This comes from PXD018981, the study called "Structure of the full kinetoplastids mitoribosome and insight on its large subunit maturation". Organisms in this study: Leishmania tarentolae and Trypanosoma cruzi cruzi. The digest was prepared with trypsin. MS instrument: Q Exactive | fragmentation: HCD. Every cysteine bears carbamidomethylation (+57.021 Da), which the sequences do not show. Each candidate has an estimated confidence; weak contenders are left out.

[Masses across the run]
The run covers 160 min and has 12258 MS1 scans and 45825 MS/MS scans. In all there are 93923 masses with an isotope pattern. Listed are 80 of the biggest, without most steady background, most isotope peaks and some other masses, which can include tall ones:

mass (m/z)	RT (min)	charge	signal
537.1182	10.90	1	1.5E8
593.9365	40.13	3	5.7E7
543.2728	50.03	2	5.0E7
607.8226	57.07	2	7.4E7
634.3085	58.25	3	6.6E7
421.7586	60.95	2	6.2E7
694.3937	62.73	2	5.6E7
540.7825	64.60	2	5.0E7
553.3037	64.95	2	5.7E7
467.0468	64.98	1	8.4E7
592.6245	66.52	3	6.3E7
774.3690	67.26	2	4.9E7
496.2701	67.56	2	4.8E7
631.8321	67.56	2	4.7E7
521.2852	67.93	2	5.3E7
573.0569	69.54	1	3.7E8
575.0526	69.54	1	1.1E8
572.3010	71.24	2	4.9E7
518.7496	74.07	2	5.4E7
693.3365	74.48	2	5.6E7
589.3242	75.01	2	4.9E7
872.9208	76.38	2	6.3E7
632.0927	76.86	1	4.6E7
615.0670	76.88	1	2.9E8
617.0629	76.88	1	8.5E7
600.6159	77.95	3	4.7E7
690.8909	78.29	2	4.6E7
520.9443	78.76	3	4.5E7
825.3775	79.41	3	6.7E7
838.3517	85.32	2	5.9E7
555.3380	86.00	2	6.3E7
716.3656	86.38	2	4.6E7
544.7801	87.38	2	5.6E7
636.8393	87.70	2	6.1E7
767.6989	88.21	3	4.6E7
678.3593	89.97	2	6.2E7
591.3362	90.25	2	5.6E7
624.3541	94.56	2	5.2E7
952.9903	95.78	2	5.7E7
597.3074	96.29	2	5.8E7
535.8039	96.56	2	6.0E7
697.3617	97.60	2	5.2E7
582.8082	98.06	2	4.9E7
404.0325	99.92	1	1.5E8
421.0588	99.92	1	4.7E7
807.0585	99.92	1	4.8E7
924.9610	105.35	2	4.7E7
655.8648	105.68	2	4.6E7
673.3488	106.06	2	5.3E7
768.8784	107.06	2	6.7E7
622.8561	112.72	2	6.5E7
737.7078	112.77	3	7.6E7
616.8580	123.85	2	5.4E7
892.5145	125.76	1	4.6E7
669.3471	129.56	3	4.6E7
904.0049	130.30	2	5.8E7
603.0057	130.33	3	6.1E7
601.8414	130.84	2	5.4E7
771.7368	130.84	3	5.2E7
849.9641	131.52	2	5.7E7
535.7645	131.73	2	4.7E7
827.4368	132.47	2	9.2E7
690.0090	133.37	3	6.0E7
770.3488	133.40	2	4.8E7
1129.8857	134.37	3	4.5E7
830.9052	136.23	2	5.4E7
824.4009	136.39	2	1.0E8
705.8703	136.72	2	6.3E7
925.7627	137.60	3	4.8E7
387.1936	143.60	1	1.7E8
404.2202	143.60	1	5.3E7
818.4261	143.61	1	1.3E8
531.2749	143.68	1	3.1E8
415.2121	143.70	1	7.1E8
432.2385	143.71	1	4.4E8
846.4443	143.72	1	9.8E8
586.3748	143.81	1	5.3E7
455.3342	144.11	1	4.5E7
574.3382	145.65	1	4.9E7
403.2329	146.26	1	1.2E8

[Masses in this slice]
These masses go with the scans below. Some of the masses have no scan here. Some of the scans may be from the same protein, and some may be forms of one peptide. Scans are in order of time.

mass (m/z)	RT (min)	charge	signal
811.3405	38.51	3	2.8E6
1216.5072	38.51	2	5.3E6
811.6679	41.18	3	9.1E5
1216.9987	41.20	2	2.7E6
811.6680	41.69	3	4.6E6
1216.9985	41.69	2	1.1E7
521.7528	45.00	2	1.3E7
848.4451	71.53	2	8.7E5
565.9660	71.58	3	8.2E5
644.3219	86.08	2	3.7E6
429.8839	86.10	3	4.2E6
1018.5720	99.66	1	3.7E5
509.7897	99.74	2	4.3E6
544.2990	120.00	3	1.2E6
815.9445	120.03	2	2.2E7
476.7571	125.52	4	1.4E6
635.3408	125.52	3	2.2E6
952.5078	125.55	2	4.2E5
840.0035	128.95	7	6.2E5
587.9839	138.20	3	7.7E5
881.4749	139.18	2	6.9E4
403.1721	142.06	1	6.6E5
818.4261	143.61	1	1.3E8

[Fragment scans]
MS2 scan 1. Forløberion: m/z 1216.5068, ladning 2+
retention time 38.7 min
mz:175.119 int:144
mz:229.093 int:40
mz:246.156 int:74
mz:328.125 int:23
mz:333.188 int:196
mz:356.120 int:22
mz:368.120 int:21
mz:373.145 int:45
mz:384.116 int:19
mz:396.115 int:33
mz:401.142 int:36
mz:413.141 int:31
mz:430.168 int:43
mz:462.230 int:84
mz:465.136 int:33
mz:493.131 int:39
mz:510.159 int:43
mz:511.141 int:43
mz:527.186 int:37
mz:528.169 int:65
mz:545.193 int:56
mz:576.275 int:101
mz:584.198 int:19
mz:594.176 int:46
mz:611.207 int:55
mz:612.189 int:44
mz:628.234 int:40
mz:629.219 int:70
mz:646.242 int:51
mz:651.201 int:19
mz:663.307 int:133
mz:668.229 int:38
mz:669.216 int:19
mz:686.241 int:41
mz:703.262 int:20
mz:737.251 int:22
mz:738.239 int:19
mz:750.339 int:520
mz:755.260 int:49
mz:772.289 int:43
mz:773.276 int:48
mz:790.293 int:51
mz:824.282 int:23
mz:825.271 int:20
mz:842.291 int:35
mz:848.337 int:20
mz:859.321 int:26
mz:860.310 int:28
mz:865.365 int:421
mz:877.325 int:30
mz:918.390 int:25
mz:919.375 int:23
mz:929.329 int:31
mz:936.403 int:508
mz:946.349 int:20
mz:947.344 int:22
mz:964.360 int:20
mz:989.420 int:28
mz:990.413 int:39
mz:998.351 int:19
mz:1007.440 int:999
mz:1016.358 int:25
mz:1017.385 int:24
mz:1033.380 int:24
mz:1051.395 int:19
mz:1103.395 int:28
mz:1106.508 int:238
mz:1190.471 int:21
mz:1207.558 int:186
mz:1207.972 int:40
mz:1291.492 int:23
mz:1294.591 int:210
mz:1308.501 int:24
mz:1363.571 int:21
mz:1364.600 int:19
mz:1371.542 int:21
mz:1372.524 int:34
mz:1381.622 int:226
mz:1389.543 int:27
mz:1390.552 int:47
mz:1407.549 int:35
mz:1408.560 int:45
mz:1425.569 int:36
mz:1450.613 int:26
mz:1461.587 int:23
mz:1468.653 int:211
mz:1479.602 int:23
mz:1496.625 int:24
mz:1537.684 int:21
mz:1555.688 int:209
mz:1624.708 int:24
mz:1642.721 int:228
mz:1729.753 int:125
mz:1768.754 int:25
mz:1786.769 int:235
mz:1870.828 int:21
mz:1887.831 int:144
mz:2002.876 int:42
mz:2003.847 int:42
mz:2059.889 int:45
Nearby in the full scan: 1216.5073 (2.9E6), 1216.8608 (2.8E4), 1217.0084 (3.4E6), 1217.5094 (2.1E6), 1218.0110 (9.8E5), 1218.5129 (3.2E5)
Peptide: GSNNGDTGSSSSSSTVAADSSNESAR, probability 0.99
Source protein: Mitochondrial RNA binding complex 1 subunit (LtaPh_3327400, A0A640KWS6)
Ion assignments:
  175.12 y1
  229.09 internal NN
  246.16 y2
  333.19 y3
  356.12 b4-NH3
  373.15 b4
  401.14 internal NNGD
  413.14 b5-NH3
  430.17 b5
  462.23 y4
  527.19 b6-H2O
  528.17 b6-NH3
  545.19 b6
  576.28 y5
  628.23 b7-H2O
  629.22 b7-NH3
  646.24 b7
  663.31 y6
  686.24 b8-NH3
  703.26 b8
  750.34 y7
  772.29 b9-H2O
  773.28 b9-NH3
  790.29 b9
  848.34 y8-NH3
  859.32 b10-H2O
  860.31 b10-NH3
  865.37 y8
  877.33 b10
  918.39 y9-H2O
  919.38 y9-NH3
  936.40 y9
  946.35 b11-H2O
  947.34 b11-NH3
  964.36 b11
  989.42 y10-H2O
  990.41 y10-NH3
  1007.44 y10
  1033.38 b12-H2O
  1051.40 b12
  1106.51 y11
  1207.56 y12
  1294.59 y13
  1308.50 b15-H2O
  1364.60 y14-NH3
  1381.62 y14
  1407.55 b16-H2O
  1408.56 b16-NH3
  1425.57 b16
  1468.65 y15
  1496.63 b17
  1537.68 y16-H2O
  1555.69 y16
  1624.71 y17-H2O
  1642.72 y17
  1729.75 y18
  1768.75 y19-H2O
  1786.77 y19
  1887.83 y20

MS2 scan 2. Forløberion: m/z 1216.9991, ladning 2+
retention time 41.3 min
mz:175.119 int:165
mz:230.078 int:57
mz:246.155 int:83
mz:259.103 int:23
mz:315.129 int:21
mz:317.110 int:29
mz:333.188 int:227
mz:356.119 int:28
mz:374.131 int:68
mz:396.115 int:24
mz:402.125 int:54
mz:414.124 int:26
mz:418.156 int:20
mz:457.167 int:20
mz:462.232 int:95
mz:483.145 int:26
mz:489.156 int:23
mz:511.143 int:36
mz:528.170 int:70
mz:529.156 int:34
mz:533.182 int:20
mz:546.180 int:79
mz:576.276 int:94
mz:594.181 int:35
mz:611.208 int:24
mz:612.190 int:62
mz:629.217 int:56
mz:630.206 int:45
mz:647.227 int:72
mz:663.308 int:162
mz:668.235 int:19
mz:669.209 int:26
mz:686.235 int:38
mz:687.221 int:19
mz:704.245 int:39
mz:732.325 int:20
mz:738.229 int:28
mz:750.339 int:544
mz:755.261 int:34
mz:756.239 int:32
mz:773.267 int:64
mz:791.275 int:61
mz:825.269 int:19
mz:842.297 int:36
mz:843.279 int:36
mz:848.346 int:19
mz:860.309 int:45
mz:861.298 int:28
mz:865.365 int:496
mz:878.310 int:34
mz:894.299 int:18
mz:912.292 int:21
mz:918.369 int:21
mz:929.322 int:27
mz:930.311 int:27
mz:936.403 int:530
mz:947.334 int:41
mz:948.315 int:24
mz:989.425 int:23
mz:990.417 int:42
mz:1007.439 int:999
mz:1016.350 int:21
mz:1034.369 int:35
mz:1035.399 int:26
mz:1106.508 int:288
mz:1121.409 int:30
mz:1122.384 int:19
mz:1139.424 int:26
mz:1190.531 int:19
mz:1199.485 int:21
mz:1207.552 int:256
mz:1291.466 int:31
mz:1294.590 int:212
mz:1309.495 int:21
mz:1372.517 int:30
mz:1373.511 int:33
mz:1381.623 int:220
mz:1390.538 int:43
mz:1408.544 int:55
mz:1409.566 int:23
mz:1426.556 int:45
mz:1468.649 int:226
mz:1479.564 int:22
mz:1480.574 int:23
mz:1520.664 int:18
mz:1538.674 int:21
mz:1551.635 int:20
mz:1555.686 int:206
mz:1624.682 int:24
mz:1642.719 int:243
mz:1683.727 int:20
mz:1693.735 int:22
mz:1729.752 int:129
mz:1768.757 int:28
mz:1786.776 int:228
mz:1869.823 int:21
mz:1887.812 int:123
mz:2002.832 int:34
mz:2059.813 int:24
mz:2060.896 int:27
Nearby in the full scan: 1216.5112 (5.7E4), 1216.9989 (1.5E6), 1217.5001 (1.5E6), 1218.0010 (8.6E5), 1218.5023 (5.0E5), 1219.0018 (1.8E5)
Compared with scan 1, the neutral mass is about 0.98 Da heavier. Recurring here: scan 1's y13, y14, y15, y16, y17, y18, y19 and y20. Moved by the same mass: that scan's b4 to 374.13, b6 to 546.18, b7 to 647.23, b8 to 704.25, b9 to 791.28.
Peptide: GSNN[+0.9840]GDTGSSSSSSTVAADSSNESAR, probability 0.90 / GSN[+0.9840]NGDTGSSSSSSTVAADSSNESAR, probability 0.05
These differ only in where the modification sits.
Source protein: Mitochondrial RNA binding complex 1 subunit (LtaPh_3327400, A0A640KWS6)
Ion assignments under the best match:
  175.12 y1
  230.08 internal NN[+0.9840]
  246.16 y2
  259.10 b3
  317.11 internal SNN[+0.9840]
  333.19 y3
  356.12 b4-H2O
  374.13 b4
  402.13 internal NN[+0.9840]GD
  414.12 b5-NH3
  418.16 internal SSNE
  462.23 y4
  528.17 b6-H2O
  529.16 b6-NH3
  546.18 b6
  576.28 y5
  629.22 b7-H2O
  630.21 b7-NH3
  647.23 b7
  663.31 y6
  686.24 b8-H2O
  687.22 b8-NH3
  704.25 b8
  732.33 y7-H2O
  750.34 y7
  773.27 b9-H2O
  791.28 b9
  848.35 y8-NH3
  860.31 b10-H2O
  865.37 y8
  878.31 b10
  936.40 y9
  947.33 b11-H2O
  948.32 b11-NH3
  989.43 y10-H2O
  990.42 y10-NH3
  1007.44 y10
  1034.37 b12-H2O
  1106.51 y11
  1121.41 b13-H2O
  1122.38 b13-NH3
  1190.53 y12-NH3
  1207.55 y12
  1294.59 y13
  1309.50 b15-H2O
  1381.62 y14
  1408.54 b16-H2O
  1426.56 b16
  1468.65 y15
  1480.57 b17-NH3
  1538.67 y16-NH3
  1555.69 y16
  1642.72 y17
  1729.75 y18
  1768.76 y19-H2O
  1786.78 y19
  1869.82 y20-H2O
  1887.81 y20
  2002.83 y21

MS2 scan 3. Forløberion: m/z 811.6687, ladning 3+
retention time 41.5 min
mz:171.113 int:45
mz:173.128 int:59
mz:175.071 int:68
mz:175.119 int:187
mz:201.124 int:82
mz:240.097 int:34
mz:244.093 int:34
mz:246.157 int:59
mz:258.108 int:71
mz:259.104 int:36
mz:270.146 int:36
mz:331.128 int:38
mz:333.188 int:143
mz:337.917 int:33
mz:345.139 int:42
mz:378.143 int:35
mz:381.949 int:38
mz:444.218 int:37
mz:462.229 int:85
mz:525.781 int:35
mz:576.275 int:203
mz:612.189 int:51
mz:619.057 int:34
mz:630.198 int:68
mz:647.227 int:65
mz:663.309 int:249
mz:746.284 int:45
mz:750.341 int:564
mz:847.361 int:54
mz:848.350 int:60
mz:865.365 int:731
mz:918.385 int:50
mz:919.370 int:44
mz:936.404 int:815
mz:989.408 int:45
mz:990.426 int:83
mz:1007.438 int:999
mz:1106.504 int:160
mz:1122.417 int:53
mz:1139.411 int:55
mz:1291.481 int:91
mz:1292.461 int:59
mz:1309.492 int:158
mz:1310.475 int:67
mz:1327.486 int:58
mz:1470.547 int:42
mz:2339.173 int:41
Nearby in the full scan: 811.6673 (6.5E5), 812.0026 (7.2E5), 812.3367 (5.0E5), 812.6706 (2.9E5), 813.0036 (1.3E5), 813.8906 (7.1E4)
Same neutral mass as scan 2, at another charge and at about the same time. Recurring here: that scan's y4, y5, y6, y7, y8, y9, y10 and y11.
Peptide: GSNN[+0.9840]GDTGSSSSSSTVAADSSNESAR, probability 0.90
Source protein: Mitochondrial RNA binding complex 1 subunit (LtaPh_3327400, A0A640KWS6)
Ion assignments:
  171.11 internal VA
  173.13 internal TV-CO
  175.07 internal SS
  175.12 y1
  201.12 internal TV
  244.09 internal NE
  246.16 y2
  258.11 internal AAD
  259.10 b3
  331.13 internal SNE
  333.19 y3
  345.14 internal AADS
  444.22 y4-H2O
  462.23 y4
  576.28 y5
  630.20 b7-NH3
  647.23 b7
  663.31 y6
  750.34 y7
  847.36 y8-H2O
  865.37 y8
  918.39 y9-H2O
  919.37 y9-NH3
  936.40 y9
  1007.44 y10
  1106.50 y11
  1139.41 b13
  1310.48 b15-NH3
  1327.49 b15

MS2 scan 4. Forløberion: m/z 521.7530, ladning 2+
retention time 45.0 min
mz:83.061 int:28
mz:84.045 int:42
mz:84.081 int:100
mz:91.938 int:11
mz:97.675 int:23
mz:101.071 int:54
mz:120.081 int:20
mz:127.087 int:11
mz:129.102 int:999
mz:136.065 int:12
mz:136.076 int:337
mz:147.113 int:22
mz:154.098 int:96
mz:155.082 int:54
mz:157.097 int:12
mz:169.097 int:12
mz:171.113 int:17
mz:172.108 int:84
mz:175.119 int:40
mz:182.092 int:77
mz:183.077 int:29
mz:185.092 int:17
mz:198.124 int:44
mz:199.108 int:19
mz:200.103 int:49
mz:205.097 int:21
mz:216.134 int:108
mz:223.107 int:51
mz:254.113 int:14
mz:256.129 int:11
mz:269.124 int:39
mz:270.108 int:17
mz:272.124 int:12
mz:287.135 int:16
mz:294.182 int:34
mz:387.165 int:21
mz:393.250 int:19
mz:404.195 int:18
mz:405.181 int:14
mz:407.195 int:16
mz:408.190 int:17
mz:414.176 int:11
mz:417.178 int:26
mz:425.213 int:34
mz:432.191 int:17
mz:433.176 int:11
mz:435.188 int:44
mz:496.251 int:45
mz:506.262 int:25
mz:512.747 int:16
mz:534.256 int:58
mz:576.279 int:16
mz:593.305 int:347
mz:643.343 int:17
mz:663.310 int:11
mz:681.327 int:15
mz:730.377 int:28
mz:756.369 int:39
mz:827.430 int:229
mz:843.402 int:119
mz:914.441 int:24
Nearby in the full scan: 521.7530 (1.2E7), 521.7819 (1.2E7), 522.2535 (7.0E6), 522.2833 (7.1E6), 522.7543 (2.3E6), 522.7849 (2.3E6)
Peptide: QASYPASYR, probability 0.99
Source protein: Mitochondrial RNA binding complex 1 subunit (LtaPh_3327400, A0A640KWS6)
Ion assignments:
  84.05 immonium Q-NH3
  101.07 a1
  136.08 immonium Y
  172.11 a2
  175.12 y1
  182.09 b2-H2O
  183.08 b2-NH3
  200.10 b2
  256.13 internal PAS
  269.12 b3-H2O
  270.11 b3-NH3
  287.14 b3
  408.19 y3-NH3
  425.21 y3
  432.19 b4-H2O
  433.18 b4-NH3
  496.25 y4
  512.75 parent-H2O^2
  576.28 y5-NH3
  593.31 y5
  756.37 y6
  843.40 y7
  914.44 y8
Probable co-eluting peptide: SKPSSYVFK, 2+, precursor 521.78. Ions: y1 147.11, b2 216.13, y2 294.18, y3 393.25, y5 643.34, y6 730.38, y7 827.43

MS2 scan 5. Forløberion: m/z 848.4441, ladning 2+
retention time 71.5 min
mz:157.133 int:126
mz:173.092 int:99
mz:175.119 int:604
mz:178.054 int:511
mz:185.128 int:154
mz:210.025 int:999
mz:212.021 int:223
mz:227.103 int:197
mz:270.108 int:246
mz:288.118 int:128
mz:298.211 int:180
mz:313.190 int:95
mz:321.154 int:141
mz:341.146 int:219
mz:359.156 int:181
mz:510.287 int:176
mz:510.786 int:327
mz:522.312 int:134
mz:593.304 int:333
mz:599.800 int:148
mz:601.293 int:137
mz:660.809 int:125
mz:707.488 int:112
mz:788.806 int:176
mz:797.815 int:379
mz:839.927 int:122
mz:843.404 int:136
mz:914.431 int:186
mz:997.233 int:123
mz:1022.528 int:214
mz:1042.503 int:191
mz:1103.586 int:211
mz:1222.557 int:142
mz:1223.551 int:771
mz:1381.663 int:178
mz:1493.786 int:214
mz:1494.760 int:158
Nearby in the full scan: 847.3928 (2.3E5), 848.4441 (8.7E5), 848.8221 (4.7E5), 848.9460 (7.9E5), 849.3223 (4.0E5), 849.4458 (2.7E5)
Against scan 4, the neutral mass is about 653.38 Da heavier. Recurring here: that scan's y1, y5, y7 and y8.
Peptide: AILAERQASYPASYR, probability 0.99
Source protein: Mitochondrial RNA binding complex 1 subunit (LtaPh_3327400, A0A640KWS6)
Ion assignments:
  157.13 a2
  175.12 y1
  185.13 b2
  298.21 b3
  321.15 y2-NH3
  593.30 y5
  599.80 y10^2
  839.93 parent-NH3^2
  843.40 y7
  914.43 y8
  1042.50 y9
  1103.59 b10
  1381.66 y12-NH3

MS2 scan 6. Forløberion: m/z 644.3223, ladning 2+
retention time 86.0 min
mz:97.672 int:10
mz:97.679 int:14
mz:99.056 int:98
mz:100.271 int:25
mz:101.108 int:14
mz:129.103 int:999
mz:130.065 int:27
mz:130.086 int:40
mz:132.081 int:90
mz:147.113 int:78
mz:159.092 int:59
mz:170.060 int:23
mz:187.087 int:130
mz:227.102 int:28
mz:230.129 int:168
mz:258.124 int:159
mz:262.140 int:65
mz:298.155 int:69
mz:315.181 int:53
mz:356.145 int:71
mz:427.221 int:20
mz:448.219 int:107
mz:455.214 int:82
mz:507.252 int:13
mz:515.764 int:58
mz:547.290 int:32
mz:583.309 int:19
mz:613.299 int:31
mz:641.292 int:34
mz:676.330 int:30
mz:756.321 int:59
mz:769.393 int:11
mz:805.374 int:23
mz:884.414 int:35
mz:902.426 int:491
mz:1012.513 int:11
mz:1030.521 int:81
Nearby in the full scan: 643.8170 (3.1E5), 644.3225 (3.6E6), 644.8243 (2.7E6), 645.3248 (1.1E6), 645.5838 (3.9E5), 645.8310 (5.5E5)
Peptide: AWKPEEVWDK, probability 0.99
Source protein: Mitochondrial RNA binding complex 1 subunit (LtaPh_3327400, A0A640KWS6)
Ion assignments:
  101.11 immonium K
  129.10 y1-H2O
  130.09 y1-NH3
  147.11 y1
  159.09 immonium W
  227.10 internal PE
  230.13 a2
  258.12 b2
  262.14 y2
  315.18 internal WK
  356.15 internal PEE
  448.22 y3
  455.21 internal PEEV
  507.25 y8-NH3^2
  515.76 y8^2
  547.29 y4
  641.29 internal PEEVW
  676.33 y5
  756.32 internal PEEVWD
  805.37 y6
  884.41 y7-H2O
  902.43 y7
  1012.51 y8-H2O
  1030.52 y8

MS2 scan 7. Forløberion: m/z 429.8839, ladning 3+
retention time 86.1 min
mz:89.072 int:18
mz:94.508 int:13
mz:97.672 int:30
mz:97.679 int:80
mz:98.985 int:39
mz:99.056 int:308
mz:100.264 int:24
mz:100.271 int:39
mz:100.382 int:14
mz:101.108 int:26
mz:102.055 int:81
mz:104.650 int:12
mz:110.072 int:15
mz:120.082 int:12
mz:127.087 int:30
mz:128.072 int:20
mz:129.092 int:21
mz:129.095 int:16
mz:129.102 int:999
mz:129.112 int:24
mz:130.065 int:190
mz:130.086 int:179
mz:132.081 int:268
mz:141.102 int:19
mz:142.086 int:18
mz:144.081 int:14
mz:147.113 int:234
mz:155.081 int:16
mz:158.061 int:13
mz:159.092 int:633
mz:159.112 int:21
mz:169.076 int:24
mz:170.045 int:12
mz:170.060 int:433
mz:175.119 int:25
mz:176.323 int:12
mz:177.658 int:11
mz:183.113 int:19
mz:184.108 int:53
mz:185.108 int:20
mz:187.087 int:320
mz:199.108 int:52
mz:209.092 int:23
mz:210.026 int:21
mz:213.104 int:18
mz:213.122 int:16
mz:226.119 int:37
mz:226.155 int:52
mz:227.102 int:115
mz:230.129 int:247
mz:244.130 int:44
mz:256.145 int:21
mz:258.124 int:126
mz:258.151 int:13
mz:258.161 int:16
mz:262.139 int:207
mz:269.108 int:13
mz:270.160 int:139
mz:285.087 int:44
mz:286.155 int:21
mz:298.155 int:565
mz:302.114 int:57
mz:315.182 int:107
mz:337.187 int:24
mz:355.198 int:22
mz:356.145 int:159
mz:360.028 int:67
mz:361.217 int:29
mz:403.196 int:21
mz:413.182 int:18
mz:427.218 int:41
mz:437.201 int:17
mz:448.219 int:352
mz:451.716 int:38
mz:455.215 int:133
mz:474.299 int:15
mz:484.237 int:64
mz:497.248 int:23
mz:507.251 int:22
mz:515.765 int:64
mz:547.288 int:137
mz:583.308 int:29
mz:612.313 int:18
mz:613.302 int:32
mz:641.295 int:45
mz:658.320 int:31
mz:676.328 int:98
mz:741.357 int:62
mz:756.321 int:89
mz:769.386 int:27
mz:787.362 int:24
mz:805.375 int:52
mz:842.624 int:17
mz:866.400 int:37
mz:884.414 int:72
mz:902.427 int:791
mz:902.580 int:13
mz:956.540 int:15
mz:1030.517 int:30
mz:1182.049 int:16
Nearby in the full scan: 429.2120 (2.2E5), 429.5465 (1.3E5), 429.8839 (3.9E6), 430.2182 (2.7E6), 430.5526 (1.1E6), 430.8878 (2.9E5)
The same neutral mass as scan 6, at another charge and at about the same time. Recurring here: that scan's y2, y3, y4, y5, y6, y7, y8 and y8^2.
Peptide: AWKPEEVWDK, probability 0.99
Source protein: Mitochondrial RNA binding complex 1 subunit (LtaPh_3327400, A0A640KWS6)
Ion assignments:
  101.11 immonium K
  102.06 immonium E
  129.10 y1-H2O
  130.09 y1-NH3
  147.11 y1
  159.09 immonium W
  230.13 a2
  244.13 y2-H2O
  258.12 b2
  262.14 y2
  337.19 internal KPE-H2O
  355.20 internal KPE
  356.15 internal PEE
  448.22 y3
  451.72 y7^2
  455.22 internal PEEV
  484.24 internal KPEE
  507.25 y8-NH3^2
  515.77 y8^2
  547.29 y4
  612.31 b5
  641.30 internal PEEVW
  658.32 y5-H2O
  676.33 y5
  741.36 b6
  756.32 internal PEEVWD
  787.36 y6-H2O
  805.38 y6
  884.41 y7-H2O
  902.43 y7
  1030.52 y8

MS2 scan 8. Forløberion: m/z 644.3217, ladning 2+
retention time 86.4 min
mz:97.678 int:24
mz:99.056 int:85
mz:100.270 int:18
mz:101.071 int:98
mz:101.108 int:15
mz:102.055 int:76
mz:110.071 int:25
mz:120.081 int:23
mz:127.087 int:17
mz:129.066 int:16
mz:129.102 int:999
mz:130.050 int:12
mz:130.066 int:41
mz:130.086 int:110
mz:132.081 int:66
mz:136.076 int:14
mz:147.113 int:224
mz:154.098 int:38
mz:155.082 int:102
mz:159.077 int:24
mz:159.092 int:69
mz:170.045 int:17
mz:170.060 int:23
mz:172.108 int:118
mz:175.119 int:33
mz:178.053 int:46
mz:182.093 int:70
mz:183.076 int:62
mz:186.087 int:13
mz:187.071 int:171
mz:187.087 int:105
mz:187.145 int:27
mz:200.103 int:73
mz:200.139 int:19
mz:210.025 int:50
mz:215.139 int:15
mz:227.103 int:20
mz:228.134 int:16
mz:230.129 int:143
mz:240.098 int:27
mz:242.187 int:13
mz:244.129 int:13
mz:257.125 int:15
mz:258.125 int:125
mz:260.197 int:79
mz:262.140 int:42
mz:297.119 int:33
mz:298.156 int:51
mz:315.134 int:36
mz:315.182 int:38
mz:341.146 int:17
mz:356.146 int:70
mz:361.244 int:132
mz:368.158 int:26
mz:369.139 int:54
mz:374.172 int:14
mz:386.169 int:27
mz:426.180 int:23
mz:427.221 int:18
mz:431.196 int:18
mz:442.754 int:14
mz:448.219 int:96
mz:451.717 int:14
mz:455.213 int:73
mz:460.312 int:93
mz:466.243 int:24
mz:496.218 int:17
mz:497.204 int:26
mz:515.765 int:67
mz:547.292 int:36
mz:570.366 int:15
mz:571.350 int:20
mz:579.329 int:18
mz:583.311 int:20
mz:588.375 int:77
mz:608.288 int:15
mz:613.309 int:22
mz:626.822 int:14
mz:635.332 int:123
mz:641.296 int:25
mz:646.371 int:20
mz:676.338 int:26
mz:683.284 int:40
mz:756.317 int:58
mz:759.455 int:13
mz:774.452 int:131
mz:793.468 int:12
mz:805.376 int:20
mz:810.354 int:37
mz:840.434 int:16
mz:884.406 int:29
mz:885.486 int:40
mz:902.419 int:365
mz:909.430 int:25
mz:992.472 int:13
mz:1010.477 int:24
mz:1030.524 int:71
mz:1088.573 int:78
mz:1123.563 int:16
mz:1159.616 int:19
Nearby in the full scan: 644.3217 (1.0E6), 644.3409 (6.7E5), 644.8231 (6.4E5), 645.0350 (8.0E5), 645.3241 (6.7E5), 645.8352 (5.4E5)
Same neutral mass as scan 7, in a different charge state and at about the same time. Recurring here: scan 7's y3, y4, y5, y6, y7, y7^2, y8 and y8^2.
Peptide: AWKPEEVWDK, probability 0.99
Source protein: Mitochondrial RNA binding complex 1 subunit (LtaPh_3327400, A0A640KWS6)
Ion assignments:
  101.11 immonium K
  102.06 immonium E
  129.10 y1-H2O
  130.09 y1-NH3
  147.11 y1
  159.09 immonium W
  230.13 a2
  244.13 y2-H2O
  258.13 b2
  262.14 y2
  356.15 internal PEE
  431.20 y3-NH3
  448.22 y3
  451.72 y7^2
  455.21 internal PEEV
  466.24 b4-NH3
  515.77 y8^2
  547.29 y4
  641.30 internal PEEVW
  676.34 y5
  756.32 internal PEEVWD
  805.38 y6
  840.43 b7
  884.41 y7-H2O
  902.42 y7
  1030.52 y8

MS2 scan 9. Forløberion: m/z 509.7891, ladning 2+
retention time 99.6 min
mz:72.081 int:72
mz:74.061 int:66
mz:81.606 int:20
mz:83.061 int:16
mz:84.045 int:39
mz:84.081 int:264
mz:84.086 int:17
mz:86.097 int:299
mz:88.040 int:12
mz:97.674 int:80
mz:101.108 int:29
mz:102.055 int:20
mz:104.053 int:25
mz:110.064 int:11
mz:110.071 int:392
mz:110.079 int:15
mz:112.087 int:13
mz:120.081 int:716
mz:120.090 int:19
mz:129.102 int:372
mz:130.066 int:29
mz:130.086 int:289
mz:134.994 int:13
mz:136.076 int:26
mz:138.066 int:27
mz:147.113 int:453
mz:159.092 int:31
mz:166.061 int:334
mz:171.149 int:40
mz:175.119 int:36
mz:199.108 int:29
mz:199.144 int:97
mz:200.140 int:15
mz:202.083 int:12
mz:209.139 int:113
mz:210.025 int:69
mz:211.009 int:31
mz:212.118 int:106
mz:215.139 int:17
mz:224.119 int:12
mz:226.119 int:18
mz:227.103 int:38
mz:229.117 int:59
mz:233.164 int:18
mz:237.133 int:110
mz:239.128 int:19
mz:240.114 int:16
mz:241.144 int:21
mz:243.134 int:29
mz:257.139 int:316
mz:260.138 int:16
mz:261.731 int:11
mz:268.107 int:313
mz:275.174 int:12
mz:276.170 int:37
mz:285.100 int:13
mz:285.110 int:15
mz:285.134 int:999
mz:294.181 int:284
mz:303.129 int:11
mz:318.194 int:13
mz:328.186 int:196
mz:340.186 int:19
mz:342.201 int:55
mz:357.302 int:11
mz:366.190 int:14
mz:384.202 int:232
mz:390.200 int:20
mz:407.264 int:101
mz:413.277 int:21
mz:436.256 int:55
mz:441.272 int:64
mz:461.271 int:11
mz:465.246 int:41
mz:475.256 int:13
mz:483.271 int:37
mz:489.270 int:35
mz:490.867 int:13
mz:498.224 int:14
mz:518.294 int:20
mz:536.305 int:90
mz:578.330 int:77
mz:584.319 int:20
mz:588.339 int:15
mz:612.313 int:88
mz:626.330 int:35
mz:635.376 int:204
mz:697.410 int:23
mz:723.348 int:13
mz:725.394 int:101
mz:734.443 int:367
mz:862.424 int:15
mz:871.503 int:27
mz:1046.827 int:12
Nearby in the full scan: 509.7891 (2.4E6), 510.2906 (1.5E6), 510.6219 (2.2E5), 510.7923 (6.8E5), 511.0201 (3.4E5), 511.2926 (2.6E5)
Peptide: FHVVELFK, probability 0.99
Source protein: Mitochondrial RNA binding complex 1 subunit (LtaPh_3327400, A0A640KWS6)
Ion assignments:
  72.08 immonium V
  84.05 immonium E-H2O
  84.08 immonium K-NH3
  86.10 immonium L/I
  101.11 immonium K
  102.06 immonium E
  110.07 immonium H
  120.08 immonium F
  129.10 y1-H2O
  130.09 y1-NH3
  147.11 y1
  171.15 internal VV-CO
  199.14 internal VV
  209.14 internal HV-CO
  215.14 internal EL-CO
  229.12 internal VE
  237.13 internal HV
  243.13 internal EL
  257.14 a2
  276.17 y2-H2O
  285.13 b2
  294.18 y2
  318.19 y5^2
  328.19 internal VVE
  342.20 internal VEL
  366.19 b3-H2O
  384.20 b3
  390.20 internal ELF
  407.26 y3
  436.26 y7^2
  441.27 internal VVEL
  465.25 internal HVVE
  483.27 b4
  489.27 internal VELF
  518.29 y4-H2O
  536.31 y4
  584.32 a5
  612.31 b5
  635.38 y5
  725.39 b6
  734.44 y6
  871.50 y7

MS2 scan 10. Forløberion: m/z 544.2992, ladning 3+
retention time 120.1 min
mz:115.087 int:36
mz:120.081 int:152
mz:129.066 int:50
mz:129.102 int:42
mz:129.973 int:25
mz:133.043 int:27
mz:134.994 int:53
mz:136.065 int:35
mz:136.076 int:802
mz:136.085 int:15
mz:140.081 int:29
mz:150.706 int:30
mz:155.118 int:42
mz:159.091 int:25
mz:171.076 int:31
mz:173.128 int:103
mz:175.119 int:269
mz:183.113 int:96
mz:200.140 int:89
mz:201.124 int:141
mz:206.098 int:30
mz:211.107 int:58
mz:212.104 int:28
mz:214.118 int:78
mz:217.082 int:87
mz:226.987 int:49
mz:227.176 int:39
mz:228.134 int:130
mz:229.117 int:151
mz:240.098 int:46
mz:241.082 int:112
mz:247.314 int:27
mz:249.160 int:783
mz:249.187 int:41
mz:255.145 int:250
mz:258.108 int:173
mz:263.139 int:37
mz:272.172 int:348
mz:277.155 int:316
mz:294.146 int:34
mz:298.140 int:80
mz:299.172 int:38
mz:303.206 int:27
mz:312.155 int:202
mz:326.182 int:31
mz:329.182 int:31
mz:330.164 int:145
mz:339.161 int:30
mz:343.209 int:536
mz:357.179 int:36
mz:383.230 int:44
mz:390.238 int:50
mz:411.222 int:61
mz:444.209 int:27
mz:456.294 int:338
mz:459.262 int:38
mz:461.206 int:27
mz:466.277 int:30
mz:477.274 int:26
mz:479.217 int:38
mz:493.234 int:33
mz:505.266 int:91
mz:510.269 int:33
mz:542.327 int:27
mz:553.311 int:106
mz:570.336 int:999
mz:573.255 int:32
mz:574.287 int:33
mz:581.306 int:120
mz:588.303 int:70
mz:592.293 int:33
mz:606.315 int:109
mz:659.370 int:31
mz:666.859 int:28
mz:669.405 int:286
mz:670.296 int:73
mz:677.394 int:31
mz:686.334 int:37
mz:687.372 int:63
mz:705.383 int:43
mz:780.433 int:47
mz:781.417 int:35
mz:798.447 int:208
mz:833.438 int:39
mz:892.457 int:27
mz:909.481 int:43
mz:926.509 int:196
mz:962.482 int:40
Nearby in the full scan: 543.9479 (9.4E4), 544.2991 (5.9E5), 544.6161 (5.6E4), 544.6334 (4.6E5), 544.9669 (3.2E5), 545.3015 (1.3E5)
Peptide: YILDTVQEVNLAPR, probability 0.99
Source protein: Mitochondrial RNA binding complex 1 subunit (LtaPh_3327400, A0A640KWS6)
Ion assignments:
  136.08 immonium Y
  173.13 internal TV-CO
  175.12 y1
  183.11 internal TV-H2O
  200.14 internal VQ-CO
  201.12 internal TV
  214.12 internal VN
  217.08 internal DT
  227.18 internal IL
  228.13 internal VQ
  229.12 internal LD
  240.10 internal QE-H2O
  249.16 a2
  255.15 y2-NH3
  258.11 internal QE
  272.17 y2
  277.16 b2
  299.17 internal NLA
  312.16 internal LDT-H2O
  326.18 y3-NH3
  329.18 internal TVQ
  330.16 internal LDT
  343.21 y3
  357.18 internal VQE
  390.24 b3
  444.21 internal DTVQ
  456.29 y4
  477.27 a4
  505.27 b4
  553.31 y5-NH3
  570.34 y5
  588.30 b5-H2O
  606.32 b5
  669.41 y6
  687.37 b6-H2O
  705.38 b6
  780.43 y7-H2O
  781.42 y7-NH3
  798.45 y7
  833.44 b7
  909.48 y8-NH3
  926.51 y8
  962.48 b8

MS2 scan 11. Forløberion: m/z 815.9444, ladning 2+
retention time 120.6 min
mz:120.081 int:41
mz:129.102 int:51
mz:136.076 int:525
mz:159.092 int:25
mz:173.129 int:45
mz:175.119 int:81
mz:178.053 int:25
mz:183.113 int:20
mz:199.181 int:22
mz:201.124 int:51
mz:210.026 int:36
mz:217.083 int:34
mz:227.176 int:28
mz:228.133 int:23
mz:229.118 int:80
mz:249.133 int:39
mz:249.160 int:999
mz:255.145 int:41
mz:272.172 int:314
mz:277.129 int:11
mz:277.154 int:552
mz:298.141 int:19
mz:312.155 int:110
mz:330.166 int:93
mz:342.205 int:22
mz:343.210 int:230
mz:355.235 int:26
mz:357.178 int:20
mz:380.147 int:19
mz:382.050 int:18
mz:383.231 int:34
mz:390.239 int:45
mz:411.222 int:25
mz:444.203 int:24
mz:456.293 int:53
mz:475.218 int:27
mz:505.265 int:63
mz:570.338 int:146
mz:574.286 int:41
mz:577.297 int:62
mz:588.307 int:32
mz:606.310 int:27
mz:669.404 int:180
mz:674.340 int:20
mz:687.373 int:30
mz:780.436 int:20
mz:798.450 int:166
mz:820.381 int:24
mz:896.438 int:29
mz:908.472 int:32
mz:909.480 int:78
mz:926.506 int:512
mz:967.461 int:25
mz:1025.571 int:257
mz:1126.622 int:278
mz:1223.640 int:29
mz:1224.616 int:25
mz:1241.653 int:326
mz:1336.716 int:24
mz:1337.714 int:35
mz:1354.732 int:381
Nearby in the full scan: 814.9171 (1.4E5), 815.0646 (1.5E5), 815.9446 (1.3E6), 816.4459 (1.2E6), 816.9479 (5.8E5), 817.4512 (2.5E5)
The same neutral mass as scan 10, in a different charge state. Recurring here: scan 10's y1, y2, y3, y4, y5, y6, y7 and y8.
Peptide: YILDTVQEVNLAPR, probability 0.99
Source protein: Mitochondrial RNA binding complex 1 subunit (LtaPh_3327400, A0A640KWS6)
Ion assignments:
  136.08 immonium Y
  173.13 internal TV-CO
  175.12 y1
  183.11 internal TV-H2O
  199.18 internal IL-CO
  201.12 internal TV
  217.08 internal DT
  227.18 internal IL
  228.13 internal VQ
  229.12 internal LD
  249.16 a2
  255.15 y2-NH3
  272.17 y2
  277.15 b2
  312.16 internal LDT-H2O
  330.17 internal LDT
  342.21 internal ILD
  343.21 y3
  357.18 internal VQE
  390.24 b3
  456.29 y4
  505.27 b4
  570.34 y5
  588.31 b5-H2O
  606.31 b5
  669.40 y6
  687.37 b6-H2O
  780.44 y7-H2O
  798.45 y7
  909.48 y8-NH3
  926.51 y8
  1025.57 y9
  1126.62 y10
  1223.64 y11-H2O
  1224.62 y11-NH3
  1241.65 y11
  1336.72 y12-H2O
  1337.71 y12-NH3
  1354.73 y12

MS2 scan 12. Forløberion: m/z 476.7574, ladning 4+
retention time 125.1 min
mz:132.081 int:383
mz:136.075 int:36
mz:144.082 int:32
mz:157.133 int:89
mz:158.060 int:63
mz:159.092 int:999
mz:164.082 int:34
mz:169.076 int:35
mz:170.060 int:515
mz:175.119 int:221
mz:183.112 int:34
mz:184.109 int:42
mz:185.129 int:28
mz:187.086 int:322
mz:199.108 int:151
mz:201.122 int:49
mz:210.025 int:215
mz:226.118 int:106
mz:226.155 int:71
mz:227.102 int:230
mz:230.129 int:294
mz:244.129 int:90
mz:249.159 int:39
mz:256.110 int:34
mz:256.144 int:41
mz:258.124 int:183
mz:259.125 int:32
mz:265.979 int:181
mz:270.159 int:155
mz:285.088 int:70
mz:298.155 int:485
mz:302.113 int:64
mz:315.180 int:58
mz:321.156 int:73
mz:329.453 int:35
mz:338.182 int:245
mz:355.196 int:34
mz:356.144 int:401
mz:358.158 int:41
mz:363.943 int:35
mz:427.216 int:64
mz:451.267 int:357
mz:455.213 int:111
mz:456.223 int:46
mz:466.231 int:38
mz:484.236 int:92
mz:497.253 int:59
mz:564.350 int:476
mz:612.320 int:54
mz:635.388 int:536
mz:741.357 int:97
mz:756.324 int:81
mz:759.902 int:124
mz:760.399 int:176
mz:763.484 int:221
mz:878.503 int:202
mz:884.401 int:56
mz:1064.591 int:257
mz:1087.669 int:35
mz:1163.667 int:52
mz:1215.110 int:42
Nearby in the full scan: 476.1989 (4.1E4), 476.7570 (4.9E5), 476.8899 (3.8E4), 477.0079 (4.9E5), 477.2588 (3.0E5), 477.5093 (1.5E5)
Compared with scan 6, this peptide measures about 616.37 Da heavier. Recurring here: that scan's b2. Moved by the same mass: scan 6's y1 to 763.48 (y6 here), y2 to 878.50 (y7 here), y3 to 1064.59 (y8 here), y4 to 1163.67 (y9 here).
Peptide: AWKPEEVWDKALLYR, probability 0.99
Source protein: Mitochondrial RNA binding complex 1 subunit (LtaPh_3327400, A0A640KWS6)
Ion assignments:
  136.08 immonium Y
  157.13 internal AL-CO
  159.09 immonium W
  175.12 y1
  185.13 internal AL
  199.11 internal PE-CO
  226.16 internal KP
  227.10 internal PE
  230.13 a2
  244.13 internal DK
  258.12 b2
  302.11 internal WD
  315.18 internal WK
  321.16 y2-NH3
  338.18 y2
  355.20 internal KPE
  356.14 internal PEE
  451.27 y3
  455.21 internal PEEV
  564.35 y4
  612.32 b5
  635.39 y5
  741.36 b6
  756.32 internal PEEVWD
  759.90 y12^2
  760.40 y12^2+i
  763.48 y6
  878.50 y7
  1064.59 y8
  1163.67 y9

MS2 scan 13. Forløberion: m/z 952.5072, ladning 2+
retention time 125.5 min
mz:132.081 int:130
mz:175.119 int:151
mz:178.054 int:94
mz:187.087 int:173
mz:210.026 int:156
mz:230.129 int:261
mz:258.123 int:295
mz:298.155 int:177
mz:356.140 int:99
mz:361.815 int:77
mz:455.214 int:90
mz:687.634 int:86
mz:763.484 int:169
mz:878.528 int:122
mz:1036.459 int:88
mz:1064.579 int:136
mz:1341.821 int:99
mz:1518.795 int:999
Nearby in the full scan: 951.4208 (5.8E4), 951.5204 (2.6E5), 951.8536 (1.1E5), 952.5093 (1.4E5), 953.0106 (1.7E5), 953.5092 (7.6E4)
Same neutral mass as scan 12, at another charge and at about the same time. The peaks in common include that scan's b2, y1, y6 and y8.
Peptide: AWKPEEVWDKALLYR, probability 0.90
Source protein: Mitochondrial RNA binding complex 1 subunit (LtaPh_3327400, A0A640KWS6)
Ion assignments:
  175.12 y1
  230.13 a2
  258.12 b2
  455.21 internal PEEV
  763.48 y6
  1064.58 y8
  1518.80 y12

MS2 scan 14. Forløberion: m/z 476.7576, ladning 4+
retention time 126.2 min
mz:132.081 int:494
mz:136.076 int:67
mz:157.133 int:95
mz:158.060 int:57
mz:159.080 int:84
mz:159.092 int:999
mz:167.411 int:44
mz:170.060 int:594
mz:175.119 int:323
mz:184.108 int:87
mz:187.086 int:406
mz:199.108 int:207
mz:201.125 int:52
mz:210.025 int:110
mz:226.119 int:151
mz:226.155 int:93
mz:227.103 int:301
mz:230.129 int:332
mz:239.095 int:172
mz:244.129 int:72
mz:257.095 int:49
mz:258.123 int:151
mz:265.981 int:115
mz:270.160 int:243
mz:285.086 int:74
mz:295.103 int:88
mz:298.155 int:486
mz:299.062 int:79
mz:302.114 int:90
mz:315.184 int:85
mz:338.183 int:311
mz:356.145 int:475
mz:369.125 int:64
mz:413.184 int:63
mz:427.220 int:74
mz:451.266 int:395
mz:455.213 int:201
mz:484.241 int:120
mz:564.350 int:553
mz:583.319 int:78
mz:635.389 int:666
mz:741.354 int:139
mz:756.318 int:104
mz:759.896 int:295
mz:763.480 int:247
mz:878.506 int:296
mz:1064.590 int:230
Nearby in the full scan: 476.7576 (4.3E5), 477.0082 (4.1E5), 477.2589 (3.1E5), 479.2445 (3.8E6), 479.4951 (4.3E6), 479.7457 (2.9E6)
The same precursor as scan 12. Recurring here: scan 12's y2, y3, y4, y5, y6, y7, y8 and y12^2.
Peptide: AWKPEEVWDKALLYR, probability 0.99
Source protein: Mitochondrial RNA binding complex 1 subunit (LtaPh_3327400, A0A640KWS6)
Ion assignments:
  136.08 immonium Y
  159.09 immonium W
  175.12 y1
  199.11 internal PE-CO
  226.16 internal KP
  227.10 internal PE
  230.13 a2
  244.13 internal DK
  258.12 b2
  302.11 internal WD
  315.18 internal WK
  338.18 y2
  356.15 internal PEE
  451.27 y3
  455.21 internal PEEV
  484.24 internal KPEE
  564.35 y4
  635.39 y5
  741.35 b6
  756.32 internal PEEVWD
  759.90 y12^2
  763.48 y6
  878.51 y7
  1064.59 y8

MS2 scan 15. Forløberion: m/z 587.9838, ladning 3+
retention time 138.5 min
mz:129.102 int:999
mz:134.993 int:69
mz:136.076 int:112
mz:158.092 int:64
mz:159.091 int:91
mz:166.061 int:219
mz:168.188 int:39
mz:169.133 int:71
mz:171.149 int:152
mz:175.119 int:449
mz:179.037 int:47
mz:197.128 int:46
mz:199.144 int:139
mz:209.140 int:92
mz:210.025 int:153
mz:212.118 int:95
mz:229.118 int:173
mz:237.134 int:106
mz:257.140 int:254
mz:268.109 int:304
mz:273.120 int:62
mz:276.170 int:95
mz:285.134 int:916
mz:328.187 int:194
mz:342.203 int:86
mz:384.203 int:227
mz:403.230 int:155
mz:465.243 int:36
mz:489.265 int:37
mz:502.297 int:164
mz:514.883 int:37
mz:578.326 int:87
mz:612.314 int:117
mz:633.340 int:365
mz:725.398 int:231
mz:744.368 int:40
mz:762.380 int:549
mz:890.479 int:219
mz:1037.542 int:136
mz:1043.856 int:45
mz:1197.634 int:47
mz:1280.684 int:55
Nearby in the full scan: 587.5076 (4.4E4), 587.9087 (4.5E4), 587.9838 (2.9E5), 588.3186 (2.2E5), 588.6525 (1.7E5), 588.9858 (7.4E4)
Against scan 9, the neutral mass is about 743.37 Da heavier. Shared peaks include that scan's b2, b3, b5 and b6. Shifted by that mass: scan 9's y1 to 890.48 (y7 here), y2 to 1037.54 (y8 here).
Peptide: FHVVELFKEMVLDR, probability 0.99
Source protein: Mitochondrial RNA binding complex 1 subunit (LtaPh_3327400, A0A640KWS6)
Ion assignments:
  158.09 y1-NH3
  171.15 internal VV-CO
  175.12 y1
  199.14 internal VV
  209.14 internal HV-CO
  229.12 internal VE
  237.13 internal HV
  257.14 a2
  273.12 y2-NH3
  276.17 internal FK
  285.13 b2
  328.19 internal VVE
  342.20 internal VEL
  384.20 b3
  403.23 y3
  465.24 internal HVVE
  502.30 y4
  612.31 b5
  633.34 y5
  725.40 b6
  744.37 y6-H2O
  762.38 y6
  890.48 y7
  1037.54 y8

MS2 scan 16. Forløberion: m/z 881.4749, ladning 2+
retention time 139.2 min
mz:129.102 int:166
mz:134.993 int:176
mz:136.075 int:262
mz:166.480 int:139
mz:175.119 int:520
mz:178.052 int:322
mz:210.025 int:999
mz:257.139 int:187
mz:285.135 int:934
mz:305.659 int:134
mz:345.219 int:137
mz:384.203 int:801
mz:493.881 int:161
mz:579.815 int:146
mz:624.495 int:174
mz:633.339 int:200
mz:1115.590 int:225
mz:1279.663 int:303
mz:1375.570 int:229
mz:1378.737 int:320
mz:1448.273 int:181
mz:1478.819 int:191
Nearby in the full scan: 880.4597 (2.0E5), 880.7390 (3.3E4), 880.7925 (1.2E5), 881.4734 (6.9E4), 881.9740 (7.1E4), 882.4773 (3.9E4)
The same neutral mass as scan 15, at another charge. The peaks in common include that scan's b2, b3, y1 and y5.
Peptide: FHVVELFKEMVLDR, probability 0.90
Source protein: Mitochondrial RNA binding complex 1 subunit (LtaPh_3327400, A0A640KWS6)
Ion assignments:
  175.12 y1
  257.14 a2
  285.14 b2
  384.20 b3
  633.34 y5
  1279.66 y10
  1378.74 y11

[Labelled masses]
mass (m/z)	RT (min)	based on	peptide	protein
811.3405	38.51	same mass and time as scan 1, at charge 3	GSNNGDTGSSSSSSTVAADSSNESAR	Mitochondrial RNA binding complex 1 subunit (A0A640KWS6)
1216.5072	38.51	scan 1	GSNNGDTGSSSSSSTVAADSSNESAR	Mitochondrial RNA binding complex 1 subunit (A0A640KWS6)
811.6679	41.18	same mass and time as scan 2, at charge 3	GSNN[+0.9840]GDTGSSSSSSTVAADSSNESAR (site uncertain)	Mitochondrial RNA binding complex 1 subunit (A0A640KWS6)
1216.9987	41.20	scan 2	GSNN[+0.9840]GDTGSSSSSSTVAADSSNESAR (site uncertain)	Mitochondrial RNA binding complex 1 subunit (A0A640KWS6)
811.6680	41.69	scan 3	GSNN[+0.9840]GDTGSSSSSSTVAADSSNESAR	Mitochondrial RNA binding complex 1 subunit (A0A640KWS6)
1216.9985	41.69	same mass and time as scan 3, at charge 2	GSNN[+0.9840]GDTGSSSSSSTVAADSSNESAR	Mitochondrial RNA binding complex 1 subunit (A0A640KWS6)
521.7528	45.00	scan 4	QASYPASYR	Mitochondrial RNA binding complex 1 subunit (A0A640KWS6)
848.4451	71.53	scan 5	AILAERQASYPASYR	Mitochondrial RNA binding complex 1 subunit (A0A640KWS6)
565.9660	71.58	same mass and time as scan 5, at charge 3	AILAERQASYPASYR	Mitochondrial RNA binding complex 1 subunit (A0A640KWS6)
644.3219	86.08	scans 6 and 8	AWKPEEVWDK	Mitochondrial RNA binding complex 1 subunit (A0A640KWS6)
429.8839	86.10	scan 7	AWKPEEVWDK	Mitochondrial RNA binding complex 1 subunit (A0A640KWS6)
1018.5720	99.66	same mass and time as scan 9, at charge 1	FHVVELFK	Mitochondrial RNA binding complex 1 subunit (A0A640KWS6)
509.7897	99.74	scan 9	FHVVELFK	Mitochondrial RNA binding complex 1 subunit (A0A640KWS6)
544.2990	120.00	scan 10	YILDTVQEVNLAPR	Mitochondrial RNA binding complex 1 subunit (A0A640KWS6)
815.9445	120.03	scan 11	YILDTVQEVNLAPR	Mitochondrial RNA binding complex 1 subunit (A0A640KWS6)
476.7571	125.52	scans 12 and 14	AWKPEEVWDKALLYR	Mitochondrial RNA binding complex 1 subunit (A0A640KWS6)
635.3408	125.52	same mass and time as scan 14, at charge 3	AWKPEEVWDKALLYR	Mitochondrial RNA binding complex 1 subunit (A0A640KWS6)
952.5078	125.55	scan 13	AWKPEEVWDKALLYR	Mitochondrial RNA binding complex 1 subunit (A0A640KWS6)
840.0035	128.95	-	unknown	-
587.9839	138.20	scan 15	FHVVELFKEMVLDR	Mitochondrial RNA binding complex 1 subunit (A0A640KWS6)
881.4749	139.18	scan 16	FHVVELFKEMVLDR	Mitochondrial RNA binding complex 1 subunit (A0A640KWS6)
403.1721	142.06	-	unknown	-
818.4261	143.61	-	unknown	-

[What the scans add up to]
- Scans 1, 2, 3, 4, 5, 6, 7, 8, 9, 10, 11, 12, 13, 14, 15 and 16: 8 peptides of Mitochondrial RNA binding complex 1 subunit (LtaPh_3327400, A0A640KWS6). These scans cover residues 289-372 of its 845 residues.